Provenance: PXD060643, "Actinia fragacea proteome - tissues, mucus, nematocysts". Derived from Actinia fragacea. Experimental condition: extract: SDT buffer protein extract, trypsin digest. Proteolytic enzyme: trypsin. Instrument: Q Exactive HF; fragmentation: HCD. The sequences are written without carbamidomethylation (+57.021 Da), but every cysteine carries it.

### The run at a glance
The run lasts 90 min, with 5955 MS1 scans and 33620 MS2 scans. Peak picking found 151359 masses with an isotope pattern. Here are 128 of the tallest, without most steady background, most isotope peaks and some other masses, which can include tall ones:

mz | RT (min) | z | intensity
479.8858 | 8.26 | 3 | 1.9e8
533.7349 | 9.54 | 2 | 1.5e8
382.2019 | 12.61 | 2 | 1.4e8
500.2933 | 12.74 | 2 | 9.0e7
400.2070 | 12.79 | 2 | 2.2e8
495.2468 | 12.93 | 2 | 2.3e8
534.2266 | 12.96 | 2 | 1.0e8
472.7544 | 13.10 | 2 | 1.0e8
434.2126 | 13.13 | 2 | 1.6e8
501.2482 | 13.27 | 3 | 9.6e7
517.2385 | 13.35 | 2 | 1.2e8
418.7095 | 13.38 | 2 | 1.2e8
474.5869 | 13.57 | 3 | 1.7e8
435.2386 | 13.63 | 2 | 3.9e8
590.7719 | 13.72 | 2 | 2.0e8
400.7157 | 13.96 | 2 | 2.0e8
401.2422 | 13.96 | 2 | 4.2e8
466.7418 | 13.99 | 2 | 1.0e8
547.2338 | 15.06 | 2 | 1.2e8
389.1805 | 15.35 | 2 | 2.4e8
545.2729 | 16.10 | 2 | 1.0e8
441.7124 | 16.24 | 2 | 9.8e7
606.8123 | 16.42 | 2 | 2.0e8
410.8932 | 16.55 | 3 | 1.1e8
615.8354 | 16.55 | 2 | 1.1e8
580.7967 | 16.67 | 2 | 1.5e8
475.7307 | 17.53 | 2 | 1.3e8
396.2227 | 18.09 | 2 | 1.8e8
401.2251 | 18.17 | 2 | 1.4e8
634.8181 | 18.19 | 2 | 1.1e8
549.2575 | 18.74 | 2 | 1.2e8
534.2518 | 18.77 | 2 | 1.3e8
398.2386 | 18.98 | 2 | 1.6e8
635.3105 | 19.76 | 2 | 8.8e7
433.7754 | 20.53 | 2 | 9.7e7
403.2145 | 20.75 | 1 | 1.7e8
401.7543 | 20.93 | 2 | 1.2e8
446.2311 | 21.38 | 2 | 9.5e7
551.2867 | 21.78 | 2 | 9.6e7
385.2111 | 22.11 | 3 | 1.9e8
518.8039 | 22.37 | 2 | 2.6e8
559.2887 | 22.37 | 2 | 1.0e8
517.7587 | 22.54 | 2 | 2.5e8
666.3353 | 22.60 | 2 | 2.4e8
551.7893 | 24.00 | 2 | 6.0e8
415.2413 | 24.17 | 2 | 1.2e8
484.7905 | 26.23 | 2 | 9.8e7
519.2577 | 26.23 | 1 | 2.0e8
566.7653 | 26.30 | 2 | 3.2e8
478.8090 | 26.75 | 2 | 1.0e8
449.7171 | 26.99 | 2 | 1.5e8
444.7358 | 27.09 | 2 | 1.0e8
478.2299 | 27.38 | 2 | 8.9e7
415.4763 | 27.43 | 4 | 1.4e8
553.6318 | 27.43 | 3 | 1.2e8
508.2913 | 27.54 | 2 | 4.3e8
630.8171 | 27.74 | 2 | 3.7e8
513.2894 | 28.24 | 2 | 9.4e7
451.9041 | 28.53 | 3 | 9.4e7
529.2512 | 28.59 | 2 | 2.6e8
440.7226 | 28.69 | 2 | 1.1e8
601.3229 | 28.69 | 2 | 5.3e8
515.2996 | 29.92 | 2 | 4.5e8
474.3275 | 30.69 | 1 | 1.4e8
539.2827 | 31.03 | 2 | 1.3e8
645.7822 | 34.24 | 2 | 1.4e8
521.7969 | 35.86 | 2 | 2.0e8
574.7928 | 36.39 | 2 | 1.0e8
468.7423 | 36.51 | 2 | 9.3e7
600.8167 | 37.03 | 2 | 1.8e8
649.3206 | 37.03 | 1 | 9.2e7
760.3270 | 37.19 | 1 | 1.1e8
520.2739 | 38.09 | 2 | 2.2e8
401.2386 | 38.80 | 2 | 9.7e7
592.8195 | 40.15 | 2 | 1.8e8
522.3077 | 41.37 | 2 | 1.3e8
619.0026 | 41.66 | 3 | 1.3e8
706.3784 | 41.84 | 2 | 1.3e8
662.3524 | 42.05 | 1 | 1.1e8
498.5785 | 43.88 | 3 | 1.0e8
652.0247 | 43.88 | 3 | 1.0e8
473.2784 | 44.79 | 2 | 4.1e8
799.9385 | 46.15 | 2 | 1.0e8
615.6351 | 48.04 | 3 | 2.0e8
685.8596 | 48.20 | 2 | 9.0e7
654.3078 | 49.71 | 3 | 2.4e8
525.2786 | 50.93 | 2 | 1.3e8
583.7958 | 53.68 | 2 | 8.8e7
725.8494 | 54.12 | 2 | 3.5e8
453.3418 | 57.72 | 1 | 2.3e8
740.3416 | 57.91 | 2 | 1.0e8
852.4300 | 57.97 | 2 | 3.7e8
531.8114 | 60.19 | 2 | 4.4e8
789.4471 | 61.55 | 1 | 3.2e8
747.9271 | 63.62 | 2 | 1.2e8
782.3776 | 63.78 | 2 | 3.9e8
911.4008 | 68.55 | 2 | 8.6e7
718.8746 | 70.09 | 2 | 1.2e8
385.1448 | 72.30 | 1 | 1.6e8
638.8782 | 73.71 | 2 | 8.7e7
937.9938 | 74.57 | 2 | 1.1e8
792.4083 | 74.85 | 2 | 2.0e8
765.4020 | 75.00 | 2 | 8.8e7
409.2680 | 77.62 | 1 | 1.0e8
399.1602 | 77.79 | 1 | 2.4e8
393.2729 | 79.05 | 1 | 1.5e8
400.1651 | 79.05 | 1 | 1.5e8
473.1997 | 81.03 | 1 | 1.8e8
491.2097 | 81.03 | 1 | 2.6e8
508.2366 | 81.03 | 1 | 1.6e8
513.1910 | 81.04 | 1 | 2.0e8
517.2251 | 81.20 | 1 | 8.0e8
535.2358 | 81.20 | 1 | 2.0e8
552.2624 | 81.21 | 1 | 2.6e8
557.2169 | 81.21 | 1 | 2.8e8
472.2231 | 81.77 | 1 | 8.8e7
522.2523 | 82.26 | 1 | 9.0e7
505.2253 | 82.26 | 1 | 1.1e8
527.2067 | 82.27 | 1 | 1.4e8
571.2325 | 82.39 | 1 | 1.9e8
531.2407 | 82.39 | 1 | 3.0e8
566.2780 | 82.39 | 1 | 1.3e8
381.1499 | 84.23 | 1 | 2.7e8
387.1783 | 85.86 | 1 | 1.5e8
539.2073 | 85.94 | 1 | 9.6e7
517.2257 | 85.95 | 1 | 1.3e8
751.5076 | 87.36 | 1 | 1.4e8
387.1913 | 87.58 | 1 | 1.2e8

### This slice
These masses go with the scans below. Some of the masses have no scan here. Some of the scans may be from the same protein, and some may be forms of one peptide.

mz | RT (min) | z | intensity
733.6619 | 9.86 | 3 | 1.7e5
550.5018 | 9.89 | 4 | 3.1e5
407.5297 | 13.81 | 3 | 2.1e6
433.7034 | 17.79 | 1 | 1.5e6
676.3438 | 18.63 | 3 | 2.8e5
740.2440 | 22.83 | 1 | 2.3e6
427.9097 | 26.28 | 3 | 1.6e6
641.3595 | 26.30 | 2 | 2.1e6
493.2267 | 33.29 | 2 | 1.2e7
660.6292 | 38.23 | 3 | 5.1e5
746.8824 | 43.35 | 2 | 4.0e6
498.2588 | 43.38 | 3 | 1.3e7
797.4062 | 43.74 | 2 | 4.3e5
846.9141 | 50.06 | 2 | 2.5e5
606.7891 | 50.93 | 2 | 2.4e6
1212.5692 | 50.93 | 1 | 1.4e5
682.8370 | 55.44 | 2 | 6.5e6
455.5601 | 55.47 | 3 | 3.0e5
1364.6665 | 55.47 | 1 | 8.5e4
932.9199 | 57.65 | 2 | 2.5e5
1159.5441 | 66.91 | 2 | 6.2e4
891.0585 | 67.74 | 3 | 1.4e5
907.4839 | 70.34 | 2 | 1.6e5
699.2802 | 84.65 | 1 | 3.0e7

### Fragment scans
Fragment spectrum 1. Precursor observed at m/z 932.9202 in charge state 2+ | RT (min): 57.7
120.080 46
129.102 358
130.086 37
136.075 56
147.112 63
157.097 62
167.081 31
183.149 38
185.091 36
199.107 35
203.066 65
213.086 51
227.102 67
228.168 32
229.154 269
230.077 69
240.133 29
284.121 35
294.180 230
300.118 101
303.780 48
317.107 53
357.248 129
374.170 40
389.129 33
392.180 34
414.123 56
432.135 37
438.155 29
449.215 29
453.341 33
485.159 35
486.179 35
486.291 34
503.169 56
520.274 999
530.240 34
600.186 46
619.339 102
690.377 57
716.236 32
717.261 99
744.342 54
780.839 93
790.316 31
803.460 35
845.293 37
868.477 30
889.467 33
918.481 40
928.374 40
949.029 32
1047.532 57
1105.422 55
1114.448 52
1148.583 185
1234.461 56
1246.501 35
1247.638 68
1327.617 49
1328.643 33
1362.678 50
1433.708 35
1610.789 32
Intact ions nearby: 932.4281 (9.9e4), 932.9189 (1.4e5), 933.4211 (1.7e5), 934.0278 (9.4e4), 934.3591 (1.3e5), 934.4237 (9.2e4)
Annotated peaks:
147.112 y1 +K
294.180 y2 +F
520.274 y4 +PE
619.339 y5 +V
690.377 y6 +A
803.460 y7 +L
918.481 y8 +D
1047.532 y9 +E
1148.583 y10 +T
1247.638 y11 +V
1362.678 y12 +D
1433.708 y13 +A
230.077 b3 +GGD
317.107 b4 +S
432.135 b5 +D
503.169 b6 +A
717.261 b8 +DV
1246.501 b13
129.102 y1-H2O
130.086 y1-NH3
414.123 b5-H2O
485.159 b6-H2O
600.186 b7-H2O
199.107 internal-PE-CO
203.066 internal-DS
227.102 internal-PE
374.170 internal-PEF
389.129 internal-DSDA
120.080 immonium F
Ranking:
1. GGDSDADVTEDLAVPEFK [99%]

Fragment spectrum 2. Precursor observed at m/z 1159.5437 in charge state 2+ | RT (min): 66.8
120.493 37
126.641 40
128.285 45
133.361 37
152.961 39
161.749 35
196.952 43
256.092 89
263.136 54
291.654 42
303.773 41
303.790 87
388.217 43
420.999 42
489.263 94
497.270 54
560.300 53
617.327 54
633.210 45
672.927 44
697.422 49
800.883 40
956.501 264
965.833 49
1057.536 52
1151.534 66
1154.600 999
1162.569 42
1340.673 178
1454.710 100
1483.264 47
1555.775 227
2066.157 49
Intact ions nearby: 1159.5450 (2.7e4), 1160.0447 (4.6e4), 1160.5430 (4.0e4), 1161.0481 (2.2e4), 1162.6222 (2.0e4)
Annotated peaks:
388.217 y4
489.263 y5 +T
560.300 y6 +A
956.501 y10
1057.536 y11 +T
1154.600 y12 +P
1340.673 y13 +W
1454.710 y14 +N
1555.775 y15 +T
256.092 b3-H2O
633.210 b6-NH3
Ranking:
1. GSEFNDITNWPTPGELATSGPK [90%]

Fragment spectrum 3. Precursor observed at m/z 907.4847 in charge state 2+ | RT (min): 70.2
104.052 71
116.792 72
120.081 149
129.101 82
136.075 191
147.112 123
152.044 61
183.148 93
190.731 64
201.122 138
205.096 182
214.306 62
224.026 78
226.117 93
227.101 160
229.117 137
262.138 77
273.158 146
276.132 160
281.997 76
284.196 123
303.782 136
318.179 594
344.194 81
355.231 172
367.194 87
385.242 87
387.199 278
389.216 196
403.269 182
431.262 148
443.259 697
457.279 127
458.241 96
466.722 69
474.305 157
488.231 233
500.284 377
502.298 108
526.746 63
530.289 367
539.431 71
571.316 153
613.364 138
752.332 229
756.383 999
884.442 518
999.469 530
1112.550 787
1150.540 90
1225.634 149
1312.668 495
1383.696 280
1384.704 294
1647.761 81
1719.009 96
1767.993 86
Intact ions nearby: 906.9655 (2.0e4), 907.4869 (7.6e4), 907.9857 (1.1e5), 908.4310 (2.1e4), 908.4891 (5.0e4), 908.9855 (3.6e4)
Annotated peaks:
147.112 y1 +K
443.259 y4 +PQA
530.289 y5 +S
756.383 y7 +PE
884.442 y9 +GA
999.469 y10 +D
1112.550 y11 +I
1225.634 y12 +I
1312.668 y13 +S
1383.696 y14 +A
205.096 b2 +FG
318.179 b3 +L
431.262 b4 +L
502.298 b5 +A
129.101 y1-H2O
201.122 y2-NH3
571.316 b6-H2O
403.269 a4
474.305 a5
226.117 internal-PQ
227.101 internal-PE
229.117 internal-ID
284.196 internal-GLL
355.231 internal-GLLA
385.242 internal-LLAS
120.081 immonium F
1384.704 y14 iso1
Ranking:
1. FGLLASIIDGAPESPQAK [99%]

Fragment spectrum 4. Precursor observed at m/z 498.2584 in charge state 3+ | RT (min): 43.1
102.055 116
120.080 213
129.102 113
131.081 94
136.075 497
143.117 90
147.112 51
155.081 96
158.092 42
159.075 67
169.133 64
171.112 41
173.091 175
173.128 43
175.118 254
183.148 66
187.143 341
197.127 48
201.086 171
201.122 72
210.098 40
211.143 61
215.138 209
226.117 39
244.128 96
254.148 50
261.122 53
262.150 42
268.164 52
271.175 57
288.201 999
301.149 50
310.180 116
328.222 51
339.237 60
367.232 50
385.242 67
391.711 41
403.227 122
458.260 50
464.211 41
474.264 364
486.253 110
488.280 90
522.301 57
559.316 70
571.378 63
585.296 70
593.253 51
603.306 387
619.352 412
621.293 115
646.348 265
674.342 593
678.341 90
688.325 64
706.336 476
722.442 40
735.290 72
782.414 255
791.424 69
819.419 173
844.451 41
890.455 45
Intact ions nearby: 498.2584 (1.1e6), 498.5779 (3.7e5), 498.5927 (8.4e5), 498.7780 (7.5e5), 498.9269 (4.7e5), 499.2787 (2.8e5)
Annotated peaks:
175.118 y1 +R
288.201 y2 +L
403.227 y3 +D
474.264 y4 +A
603.306 y5 +E
674.342 y6 +A
844.451 y8 +GI
244.128 b2 +KD
486.253 b4 +EI
706.336 b6 +YG
819.419 b7 +I
890.455 b8 +A
158.092 y1-NH3
271.175 y2-NH3
585.296 y5-H2O
226.117 b2-H2O
688.325 b6-H2O
458.260 a4
678.341 a6
791.424 a7
143.117 internal-GI-CO
171.112 internal-GI
173.091 internal-AE-CO
201.086 internal-AE
102.055 immonium E
136.075 immonium Y
Ranking:
1. KDEIYGIAEADLR [99%]

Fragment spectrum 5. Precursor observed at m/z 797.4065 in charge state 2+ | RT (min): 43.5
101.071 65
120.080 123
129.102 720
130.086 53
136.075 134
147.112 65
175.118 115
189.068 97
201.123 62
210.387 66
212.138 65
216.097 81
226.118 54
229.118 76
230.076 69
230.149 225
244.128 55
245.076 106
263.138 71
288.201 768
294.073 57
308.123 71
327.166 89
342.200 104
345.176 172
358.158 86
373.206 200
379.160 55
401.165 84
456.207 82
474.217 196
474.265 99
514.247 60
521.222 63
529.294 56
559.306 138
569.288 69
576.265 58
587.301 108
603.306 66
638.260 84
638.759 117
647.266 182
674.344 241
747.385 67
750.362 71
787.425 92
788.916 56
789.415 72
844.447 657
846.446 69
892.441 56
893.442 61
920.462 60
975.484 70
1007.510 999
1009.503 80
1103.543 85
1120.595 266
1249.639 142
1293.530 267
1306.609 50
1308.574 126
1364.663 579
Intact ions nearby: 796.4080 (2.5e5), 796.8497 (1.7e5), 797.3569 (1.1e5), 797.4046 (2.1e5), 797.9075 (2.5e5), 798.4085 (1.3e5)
Relative to scan 4, the neutral mass is about 101.05 Da heavier. Shared peaks include that scan's y1, y2, y4, y5, y6 and y8. Moved by the same mass: scan 4's b2 to 345.176 (b3 here), b4 to 587.301 (b5 here), b7 to 920.462 (b8 here).
Annotated peaks:
175.118 y1 +R
288.201 y2 +L
474.265 y4 +AD
603.306 y5 +E
674.344 y6 +A
787.425 y7 +I
844.447 y8 +G
1007.510 y9 +Y
1120.595 y10 +I
1249.639 y11 +E
1364.663 y12 +D
230.149 b2 +TK
345.176 b3 +D
474.217 b4 +E
587.301 b5 +I
750.362 b6 +Y
920.462 b8 +GI
1306.609 b12
212.138 b2-H2O
327.166 b3-H2O
456.207 b4-H2O
569.288 b5-H2O
559.306 a5
201.123 internal-DL-CO
229.118 internal-DL
244.128 internal-KD
245.076 internal-DE
358.158 internal-DEI
521.222 internal-DEIY
136.075 immonium Y
Ranking:
1. TKDEIYGIAEADLR [99%]

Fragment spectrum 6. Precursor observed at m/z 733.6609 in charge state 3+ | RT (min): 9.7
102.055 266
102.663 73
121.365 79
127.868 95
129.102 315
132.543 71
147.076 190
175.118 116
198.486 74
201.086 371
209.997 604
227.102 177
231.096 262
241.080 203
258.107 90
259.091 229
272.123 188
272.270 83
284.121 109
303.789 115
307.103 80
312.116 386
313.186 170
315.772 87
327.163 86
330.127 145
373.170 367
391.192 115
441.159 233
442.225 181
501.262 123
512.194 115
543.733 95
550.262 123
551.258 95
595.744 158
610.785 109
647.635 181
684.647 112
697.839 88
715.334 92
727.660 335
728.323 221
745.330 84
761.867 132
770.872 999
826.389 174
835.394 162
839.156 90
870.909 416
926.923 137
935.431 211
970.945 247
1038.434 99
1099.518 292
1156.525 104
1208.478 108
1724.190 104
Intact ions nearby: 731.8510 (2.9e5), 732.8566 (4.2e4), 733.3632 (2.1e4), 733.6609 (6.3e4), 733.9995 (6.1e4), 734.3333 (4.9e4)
Annotated peaks:
147.076 y1 +Q
373.170 y3 +PE
501.262 y4 +K
745.330 y6 +ED
1099.518 y9 +PEK
550.262 y9(2+)
770.872 y13(2+)
835.394 y14(2+) +E
870.909 y15(2+) +A
935.431 y16(2+) +E
970.945 y17(2+) +A
647.635 y17(3+)
259.091 b2 +EE
330.127 b3 +A
258.107 y2-H2O
761.867 y13-H2O(2+)
826.389 y14-H2O(2+)
926.923 y16-NH3(2+)
241.080 b2-H2O
312.116 b3-H2O
441.159 b4-H2O
512.194 b5-H2O
102.055 a1
231.096 a2
727.660 precursor-H2O(3+)
201.086 internal-EA
227.102 internal-EP
272.123 internal-AEA
313.186 internal-PSK
442.225 internal-EPSK
Ranking:
1. EEAEAEPSKEPEKEDKPEQ [90%]

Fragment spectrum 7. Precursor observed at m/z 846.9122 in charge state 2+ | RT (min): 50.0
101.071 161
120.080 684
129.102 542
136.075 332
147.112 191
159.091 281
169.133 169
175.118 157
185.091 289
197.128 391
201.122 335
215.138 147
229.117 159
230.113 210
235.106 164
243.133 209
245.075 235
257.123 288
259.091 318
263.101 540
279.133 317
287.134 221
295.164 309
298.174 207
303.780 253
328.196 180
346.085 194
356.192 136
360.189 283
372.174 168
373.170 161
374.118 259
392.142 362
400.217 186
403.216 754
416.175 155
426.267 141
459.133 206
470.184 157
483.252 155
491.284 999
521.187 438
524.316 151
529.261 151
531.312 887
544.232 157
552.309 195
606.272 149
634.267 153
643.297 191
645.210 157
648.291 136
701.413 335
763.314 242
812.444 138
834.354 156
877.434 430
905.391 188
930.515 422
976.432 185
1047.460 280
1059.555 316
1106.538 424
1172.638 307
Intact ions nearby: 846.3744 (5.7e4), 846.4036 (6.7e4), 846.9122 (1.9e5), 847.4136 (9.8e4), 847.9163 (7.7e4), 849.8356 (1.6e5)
Annotated peaks:
403.216 y4
531.312 y5 +K
701.413 y7 +GL
930.515 y9 +TQ
1059.555 y10 +E
1172.638 y11 +L
263.101 b2 +FD
392.142 b3 +E
521.187 b4 +E
634.267 b5 +L
763.314 b6 +E
201.122 y2-H2O
812.444 y8-NH3
235.106 a2
606.272 a5
287.134 internal-TQG
298.174 internal-PSL
372.174 internal-EEL
374.118 internal-DEE
400.217 internal-TQGL
416.175 internal-ETQG
426.267 internal-LKPS
101.071 immonium Q
120.080 immonium F
Ranking:
1. FDEELETQGLKPSLS [90%]

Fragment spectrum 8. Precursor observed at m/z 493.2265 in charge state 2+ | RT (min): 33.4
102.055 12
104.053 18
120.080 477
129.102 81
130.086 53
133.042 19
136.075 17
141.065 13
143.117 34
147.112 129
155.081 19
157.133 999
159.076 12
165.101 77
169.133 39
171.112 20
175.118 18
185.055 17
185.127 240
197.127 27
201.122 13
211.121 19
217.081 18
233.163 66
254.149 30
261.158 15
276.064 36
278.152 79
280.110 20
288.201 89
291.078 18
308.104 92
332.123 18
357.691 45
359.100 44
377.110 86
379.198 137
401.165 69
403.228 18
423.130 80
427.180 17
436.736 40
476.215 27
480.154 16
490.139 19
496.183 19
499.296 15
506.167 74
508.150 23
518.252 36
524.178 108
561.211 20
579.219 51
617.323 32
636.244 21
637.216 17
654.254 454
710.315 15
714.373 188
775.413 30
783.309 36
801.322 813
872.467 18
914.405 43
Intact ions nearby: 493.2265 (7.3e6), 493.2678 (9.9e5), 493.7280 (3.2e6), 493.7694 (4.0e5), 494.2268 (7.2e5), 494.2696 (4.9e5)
Annotated peaks:
147.112 y1 +K
278.152 y2 +M
379.198 y3 +T
654.254 y5 +CD
801.322 y6 +F
401.165 y6(2+)
914.405 y7 +L
185.127 b2 +AL
129.102 y1-H2O
130.086 y1-NH3
476.215 y4-H2O
636.244 y5-H2O
783.309 y6-H2O
157.133 a2
217.081 internal-DT
233.163 internal-LF-CO
261.158 internal-LF
276.064 internal-CD
280.110 internal-FC-CO
308.104 internal-FC
359.100 internal-CDT-H2O
377.110 internal-CDT
423.130 internal-FCD
508.150 internal-CDTM
524.178 internal-FCDT
104.053 immonium M
120.080 immonium F
133.042 immonium C(cam)
Ranking:
1. ALFCDTMK [99%]

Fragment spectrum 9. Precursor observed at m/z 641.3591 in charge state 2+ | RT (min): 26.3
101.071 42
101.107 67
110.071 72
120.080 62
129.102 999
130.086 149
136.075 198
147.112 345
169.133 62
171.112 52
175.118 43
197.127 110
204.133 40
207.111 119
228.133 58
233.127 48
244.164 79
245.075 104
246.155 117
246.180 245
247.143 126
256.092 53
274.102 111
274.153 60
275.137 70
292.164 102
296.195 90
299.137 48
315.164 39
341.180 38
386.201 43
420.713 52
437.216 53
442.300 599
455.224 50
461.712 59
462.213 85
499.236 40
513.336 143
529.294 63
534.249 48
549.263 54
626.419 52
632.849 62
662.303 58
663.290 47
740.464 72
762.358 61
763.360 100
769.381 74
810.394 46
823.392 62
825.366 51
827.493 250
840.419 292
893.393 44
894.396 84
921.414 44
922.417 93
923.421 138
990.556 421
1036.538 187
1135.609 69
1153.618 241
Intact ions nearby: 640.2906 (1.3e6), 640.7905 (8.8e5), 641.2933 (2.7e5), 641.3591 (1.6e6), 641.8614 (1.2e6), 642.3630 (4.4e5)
Annotated peaks:
147.112 y1 +K
246.180 y2 +V
442.300 y4 +PV
513.336 y5 +A
626.419 y6 +L
740.464 y7 +N
827.493 y8 +S
990.556 y9 +Y
1153.618 y10 +Y
292.164 b2 +KY
455.224 b3 +Y
769.381 b6 +SNL
840.419 b7 +A
420.713 b7(2+)
1036.538 b9 +PV
1135.609 b10 +V
129.102 y1-H2O
130.086 y1-NH3
274.153 b2-H2O
275.137 b2-NH3
437.216 b3-H2O
823.392 b7-NH3
101.107 a1
632.849 precursor-NH3(2+)
169.133 internal-PV-CO
197.127 internal-PV
228.133 internal-NL
296.195 internal-PVV
315.164 internal-SNL
386.201 internal-SNLA
136.075 immonium Y
Ranking:
1. KYYSNLAPVVK [99%]
Likely interfering peptide: GDTLMVETNDGK [z=2] - y2 204.133, b3 274.102, y5 534.249, y6 663.290, y7 762.358, y8 893.393

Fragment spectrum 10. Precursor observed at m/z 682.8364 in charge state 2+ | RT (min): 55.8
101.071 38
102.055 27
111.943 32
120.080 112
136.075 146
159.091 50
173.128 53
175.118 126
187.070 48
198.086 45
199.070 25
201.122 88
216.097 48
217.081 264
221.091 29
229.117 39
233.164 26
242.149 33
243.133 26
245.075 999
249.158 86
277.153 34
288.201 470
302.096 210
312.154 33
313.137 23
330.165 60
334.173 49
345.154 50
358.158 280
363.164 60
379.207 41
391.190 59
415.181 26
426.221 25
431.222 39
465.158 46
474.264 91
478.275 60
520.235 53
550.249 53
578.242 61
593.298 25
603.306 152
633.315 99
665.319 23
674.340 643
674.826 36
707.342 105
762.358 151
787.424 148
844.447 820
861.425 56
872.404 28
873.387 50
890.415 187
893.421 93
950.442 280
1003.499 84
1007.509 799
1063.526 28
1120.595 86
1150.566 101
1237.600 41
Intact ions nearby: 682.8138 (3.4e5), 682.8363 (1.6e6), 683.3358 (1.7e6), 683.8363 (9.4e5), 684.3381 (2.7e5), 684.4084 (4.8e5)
Compared with scan 4, this peptide measures about 128.10 Da lighter. Recurring here: scan 4's y1, y2, y4, y5, y6 and y8. Shifted by that mass: that scan's b4 to 358.158 (b3 here), b6 to 578.242 (b5 here), b8 to 762.358 (b7 here).
Annotated peaks:
175.118 y1 +R
288.201 y2 +L
474.264 y4 +AD
603.306 y5 +E
674.340 y6 +A
787.424 y7 +I
844.447 y8 +G
1007.509 y9 +Y
1120.595 y10 +I
245.075 b2 +DE
358.158 b3 +I
578.242 b5 +YG
762.358 b7 +IA
873.387 b8-H2O
217.081 a2
330.165 a3
550.249 a5
187.070 internal-AD
201.122 internal-DL-CO
221.091 internal-YG
229.117 internal-DL
242.149 internal-GIA
243.133 internal-EI
249.158 internal-IY-CO
277.153 internal-IY
334.173 internal-IYG
102.055 immonium E
136.075 immonium Y
Ranking:
1. DEIYGIAEADLR [99%]

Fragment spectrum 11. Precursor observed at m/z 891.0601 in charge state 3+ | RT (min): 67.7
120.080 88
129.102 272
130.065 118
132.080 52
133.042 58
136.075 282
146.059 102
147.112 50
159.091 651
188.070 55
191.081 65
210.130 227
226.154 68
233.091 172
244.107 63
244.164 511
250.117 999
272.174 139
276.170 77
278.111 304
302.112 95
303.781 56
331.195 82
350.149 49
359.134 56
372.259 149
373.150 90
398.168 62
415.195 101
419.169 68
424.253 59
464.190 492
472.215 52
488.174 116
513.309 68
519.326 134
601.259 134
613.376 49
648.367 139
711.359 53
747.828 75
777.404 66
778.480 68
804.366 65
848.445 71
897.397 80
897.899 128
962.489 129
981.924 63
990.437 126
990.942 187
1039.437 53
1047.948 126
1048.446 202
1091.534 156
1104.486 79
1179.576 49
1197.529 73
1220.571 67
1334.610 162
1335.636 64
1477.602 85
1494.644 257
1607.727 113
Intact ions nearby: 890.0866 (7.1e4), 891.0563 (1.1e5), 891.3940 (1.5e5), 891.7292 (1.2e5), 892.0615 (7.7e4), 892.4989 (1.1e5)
Annotated peaks:
147.112 y1 +K
244.164 y2 +P
372.259 y3 +K
519.326 y4 +F
648.367 y5 +E
777.404 y6 +E
848.445 y7 +A
962.489 y8 +N
1091.534 y9 +E
1220.571 y10 +E
1334.610 y11 +N
1494.644 y12 +C
747.828 y12(2+)
1607.727 y13 +I
804.366 y13(2+)
897.397 y15(2+) +GE
990.437 y16(2+) +W
1047.948 y17(2+) +D
1104.486 y18(2+) +L
1197.529 y19(2+) +W
278.111 b2 +NY
464.190 b3 +W
129.102 y1-H2O
226.154 y2-H2O
981.924 y16-NH3(2+)
1039.437 y17-NH3(2+)
250.117 a2
244.107 internal-WG
276.170 internal-FK
302.112 internal-DW
350.149 internal-YW
359.134 internal-DWG
373.150 internal-WGE
415.195 internal-WLD
472.215 internal-LDWG
488.174 internal-DWGE
120.080 immonium F
133.042 immonium C(cam)
136.075 immonium Y
159.091 immonium W
897.899 y15(2+) iso1
990.942 y16(2+) iso1
1048.446 y17(2+) iso1
Ranking:
1. NYWLDWGEICNEENAEEFKPK [99%]

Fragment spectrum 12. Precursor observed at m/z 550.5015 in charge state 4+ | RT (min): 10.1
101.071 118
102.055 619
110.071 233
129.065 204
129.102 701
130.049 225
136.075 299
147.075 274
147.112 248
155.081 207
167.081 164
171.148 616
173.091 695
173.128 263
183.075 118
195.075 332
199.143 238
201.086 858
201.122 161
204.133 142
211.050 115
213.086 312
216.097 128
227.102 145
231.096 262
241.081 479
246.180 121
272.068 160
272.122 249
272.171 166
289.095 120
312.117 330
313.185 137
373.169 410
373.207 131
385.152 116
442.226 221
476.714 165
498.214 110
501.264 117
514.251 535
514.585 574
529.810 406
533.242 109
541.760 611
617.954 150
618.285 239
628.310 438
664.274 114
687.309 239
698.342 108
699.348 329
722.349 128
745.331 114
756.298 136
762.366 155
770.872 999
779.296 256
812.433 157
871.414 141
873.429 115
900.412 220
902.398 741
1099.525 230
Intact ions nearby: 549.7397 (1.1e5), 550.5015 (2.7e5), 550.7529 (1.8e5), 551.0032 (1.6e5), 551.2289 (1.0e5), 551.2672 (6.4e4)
The same neutral mass as scan 6, at another charge and at about the same time. The peaks in common include scan 6's y1, y3, y4, y6, y9 and y13(2+).
Annotated peaks:
147.075 y1 +Q
373.169 y3 +PE
501.264 y4 +K
745.331 y6 +ED
873.429 y7 +K
1099.525 y9 +PE
722.349 y12(2+) +SKE
770.872 y13(2+) +P
514.251 y13(3+)
756.298 b7
129.065 y1-H2O
130.049 y1-NH3
762.366 y13-NH3(2+)
241.081 b2-H2O
312.117 b3-H2O
102.055 a1
231.096 a2
272.122 internal-AEA
313.185 internal-PSK
442.226 internal-EPSK
101.071 immonium Q
514.585 y13(3+) iso1
Ranking:
1. EEAEAEPSKEPEKEDKPEQ [90%]

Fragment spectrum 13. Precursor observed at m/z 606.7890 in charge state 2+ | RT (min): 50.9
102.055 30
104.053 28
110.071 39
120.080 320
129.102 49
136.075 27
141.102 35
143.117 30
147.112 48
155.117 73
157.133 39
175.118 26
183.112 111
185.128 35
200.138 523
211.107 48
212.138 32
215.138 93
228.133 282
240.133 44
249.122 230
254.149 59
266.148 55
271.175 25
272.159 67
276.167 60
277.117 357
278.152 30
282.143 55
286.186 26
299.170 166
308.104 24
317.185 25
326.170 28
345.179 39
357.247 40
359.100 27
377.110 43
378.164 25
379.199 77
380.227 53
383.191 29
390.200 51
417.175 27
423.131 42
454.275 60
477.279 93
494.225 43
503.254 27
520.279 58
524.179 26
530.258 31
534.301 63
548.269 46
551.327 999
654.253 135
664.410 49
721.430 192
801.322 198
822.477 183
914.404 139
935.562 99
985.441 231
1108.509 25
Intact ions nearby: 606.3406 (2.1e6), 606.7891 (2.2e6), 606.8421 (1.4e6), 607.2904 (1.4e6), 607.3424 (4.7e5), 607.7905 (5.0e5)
Against scan 8, the neutral mass is about 227.12 Da heavier. The peaks in common include that scan's y1, y2, y3, y5, y6 and y7.
Annotated peaks:
147.112 y1 +K
278.152 y2 +M
379.199 y3 +T
494.225 y4 +D
654.253 y5 +C
801.322 y6 +F
914.404 y7 +L
985.441 y8 +A
228.133 b2 +NL
299.170 b3 +A
129.102 y1-H2O
211.107 b2-NH3
282.143 b3-NH3
200.138 a2
271.175 a3
359.100 internal-CDT-H2O
377.110 internal-CDT
423.131 internal-FCD
524.179 internal-FCDT
104.053 immonium M
120.080 immonium F
Ranking:
1. NLALFCDTMK [99%]

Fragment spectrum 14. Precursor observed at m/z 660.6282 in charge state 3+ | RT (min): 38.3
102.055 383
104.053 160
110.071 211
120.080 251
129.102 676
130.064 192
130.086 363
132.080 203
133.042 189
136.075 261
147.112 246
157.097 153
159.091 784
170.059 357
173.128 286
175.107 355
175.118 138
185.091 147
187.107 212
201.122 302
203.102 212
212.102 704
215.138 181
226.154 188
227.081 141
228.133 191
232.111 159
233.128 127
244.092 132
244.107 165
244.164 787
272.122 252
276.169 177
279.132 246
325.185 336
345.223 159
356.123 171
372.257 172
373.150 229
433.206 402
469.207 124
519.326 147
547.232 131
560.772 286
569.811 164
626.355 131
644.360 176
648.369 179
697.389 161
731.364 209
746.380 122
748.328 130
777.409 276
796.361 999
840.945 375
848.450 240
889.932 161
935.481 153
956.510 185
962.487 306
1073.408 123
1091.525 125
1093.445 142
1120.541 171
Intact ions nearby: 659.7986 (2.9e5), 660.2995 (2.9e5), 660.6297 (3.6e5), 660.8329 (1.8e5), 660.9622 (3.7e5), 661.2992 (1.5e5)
Relative to scan 11, the neutral mass is about 691.30 Da lighter. Shared peaks include that scan's y2, y3, y4, y5, y6, y7, y8 and y9.
Annotated peaks:
147.112 y1 +K
244.164 y2 +P
372.257 y3 +K
519.326 y4 +F
648.369 y5 +E
777.409 y6 +E
848.450 y7 +A
962.487 y8 +N
1091.525 y9 +E
244.107 b2 +WG
373.150 b3 +E
129.102 y1-H2O
130.086 y1-NH3
226.154 y2-H2O
102.055 immonium E
120.080 immonium F
133.042 immonium C(cam)
159.091 immonium W
Ranking:
1. WGEICNEENAEEFKPK [99%]

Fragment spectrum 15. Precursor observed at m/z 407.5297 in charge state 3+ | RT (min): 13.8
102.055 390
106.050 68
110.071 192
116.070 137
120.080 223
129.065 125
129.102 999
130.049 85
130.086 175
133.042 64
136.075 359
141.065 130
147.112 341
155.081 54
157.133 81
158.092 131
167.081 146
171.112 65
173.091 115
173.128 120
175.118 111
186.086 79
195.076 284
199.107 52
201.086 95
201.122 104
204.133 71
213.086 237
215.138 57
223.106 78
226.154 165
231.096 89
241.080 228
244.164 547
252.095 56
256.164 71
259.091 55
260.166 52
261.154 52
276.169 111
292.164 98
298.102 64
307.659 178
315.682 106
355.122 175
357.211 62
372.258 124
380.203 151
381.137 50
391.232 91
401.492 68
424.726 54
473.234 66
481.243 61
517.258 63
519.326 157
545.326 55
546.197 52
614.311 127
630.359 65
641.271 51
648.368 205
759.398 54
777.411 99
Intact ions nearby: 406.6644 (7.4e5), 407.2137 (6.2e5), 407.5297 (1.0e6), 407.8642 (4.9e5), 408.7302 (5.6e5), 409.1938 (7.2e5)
Compared with scan 14, this peptide measures about 759.30 Da lighter. The peaks in common include scan 14's y1, y2, y3, y4, y5 and y6.
Annotated peaks:
147.112 y1 +K
244.164 y2 +P
372.258 y3 +K
519.326 y4 +F
260.166 y4(2+)
648.368 y5 +E
777.411 y6 +E
424.726 y7(2+) +A
259.091 b2 +EE
129.102 y1-H2O
130.086 y1-NH3
226.154 y2-H2O
630.359 y5-H2O
315.682 y5-H2O(2+)
759.398 y6-H2O
380.203 y6-H2O(2+)
473.234 y8-NH3(2+)
241.080 b2-H2O
355.122 b3-H2O
102.055 a1
231.096 a2
120.080 immonium F
Ranking:
1. EENAEEFKPK [99%]

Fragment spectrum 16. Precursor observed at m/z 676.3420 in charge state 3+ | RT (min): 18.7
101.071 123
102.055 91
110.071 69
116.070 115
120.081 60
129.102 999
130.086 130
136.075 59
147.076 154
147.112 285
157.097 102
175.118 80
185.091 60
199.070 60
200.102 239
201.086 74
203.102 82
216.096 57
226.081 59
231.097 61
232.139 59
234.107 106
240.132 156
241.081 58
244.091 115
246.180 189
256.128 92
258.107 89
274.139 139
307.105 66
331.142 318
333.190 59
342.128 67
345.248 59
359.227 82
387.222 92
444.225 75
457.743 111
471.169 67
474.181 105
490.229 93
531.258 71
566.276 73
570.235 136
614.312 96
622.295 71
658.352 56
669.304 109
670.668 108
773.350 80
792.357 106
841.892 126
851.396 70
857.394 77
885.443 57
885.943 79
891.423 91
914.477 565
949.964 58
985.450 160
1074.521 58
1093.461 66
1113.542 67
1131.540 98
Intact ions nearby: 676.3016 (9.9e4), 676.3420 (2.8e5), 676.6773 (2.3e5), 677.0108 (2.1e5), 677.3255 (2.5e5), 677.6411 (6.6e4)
Annotated peaks:
147.112 y1 +K
246.180 y2 +V
345.248 y3 +V
914.477 y8
457.743 y8(2+)
885.443 y15(2+)
949.964 y16(2+) +E
614.312 b5
857.394 b7 +NE
985.450 b8 +Q
1113.542 b9 +K
792.357 b13(2+)
841.892 b14(2+) +V
891.423 b15(2+) +V
129.102 y1-H2O
130.086 y1-NH3
240.132 b2-H2O
670.668 precursor-NH3(3+)
342.128 internal-PDE
471.169 internal-PDEE
570.235 internal-PDEEV
669.304 internal-PDEEVV
101.071 immonium Q
102.055 immonium E
885.943 y15(2+) iso1
Ranking:
1. KENIENEQKPDEEVVVK [90%]

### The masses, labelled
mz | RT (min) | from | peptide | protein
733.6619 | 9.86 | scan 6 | EEAEAEPSKEPEKEDKPEQ | Failed axon connections homolog (A0A6P8HM51)
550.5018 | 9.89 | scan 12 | EEAEAEPSKEPEKEDKPEQ | Failed axon connections homolog (A0A6P8HM51)
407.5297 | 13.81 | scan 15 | EENAEEFKPK | Failed axon connections homolog (A0A6P8HM51)
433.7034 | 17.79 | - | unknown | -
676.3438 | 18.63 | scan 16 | KENIENEQKPDEEVVVK | La-related protein 1B-like (A0A6P8HJB4)
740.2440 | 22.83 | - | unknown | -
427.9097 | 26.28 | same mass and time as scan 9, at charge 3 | KYYSNLAPVVK | Failed axon connections homolog (A0A6P8HM51)
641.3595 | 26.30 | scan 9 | KYYSNLAPVVK | Failed axon connections homolog (A0A6P8HM51)
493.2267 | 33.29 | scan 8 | ALFCDTMK | Failed axon connections homolog (A0A6P8HM51)
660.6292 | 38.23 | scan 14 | WGEICNEENAEEFKPK | Failed axon connections homolog (A0A6P8HM51)
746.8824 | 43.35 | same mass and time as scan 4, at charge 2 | KDEIYGIAEADLR | Failed axon connections homolog (A0A6P8HM51)
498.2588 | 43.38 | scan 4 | KDEIYGIAEADLR | Failed axon connections homolog (A0A6P8HM51)
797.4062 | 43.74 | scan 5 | TKDEIYGIAEADLR | Failed axon connections homolog (A0A6P8HM51)
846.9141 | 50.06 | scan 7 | FDEELETQGLKPSLS | La-related protein 1B-like (A0A6P8HJB4)
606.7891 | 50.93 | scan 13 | NLALFCDTMK | Failed axon connections homolog (A0A6P8HM51)
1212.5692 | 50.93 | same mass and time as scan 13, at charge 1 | NLALFCDTMK | Failed axon connections homolog (A0A6P8HM51)
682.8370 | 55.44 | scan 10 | DEIYGIAEADLR | Failed axon connections homolog (A0A6P8HM51)
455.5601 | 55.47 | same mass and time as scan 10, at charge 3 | DEIYGIAEADLR | Failed axon connections homolog (A0A6P8HM51)
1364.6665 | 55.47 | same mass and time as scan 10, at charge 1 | DEIYGIAEADLR | Failed axon connections homolog (A0A6P8HM51)
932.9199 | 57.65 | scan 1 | GGDSDADVTEDLAVPEFK | Cilia- and flagella-associated protein 74-like (A0A6P8HAG3)
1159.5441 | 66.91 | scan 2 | GSEFNDITNWPTPGELATSGPK | La-related protein 1B-like (A0A6P8HJB4)
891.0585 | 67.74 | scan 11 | NYWLDWGEICNEENAEEFKPK | Failed axon connections homolog (A0A6P8HM51)
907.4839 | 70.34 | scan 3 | FGLLASIIDGAPESPQAK | Failed axon connections homolog (A0A6P8HM51)
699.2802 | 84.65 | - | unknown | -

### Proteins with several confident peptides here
- Scans 2, 7 and 16: 3 peptides of La-related protein 1B-like (LOC116291868, A0A6P8HJB4, Actinia tenebrosa). These scans cover residues 106-127, 136-152 and 527-541 of its 1206 residues.
- Scans 3, 4, 5, 6, 8, 9, 10, 11, 12, 13, 14 and 15: 11 peptides of Failed axon connections homolog (LOC116292858, A0A6P8HM51, Actinia tenebrosa). These scans cover residues 182-192, 216-229, 254-271, 279-288, 290-310 and 384-402 of its 402 residues.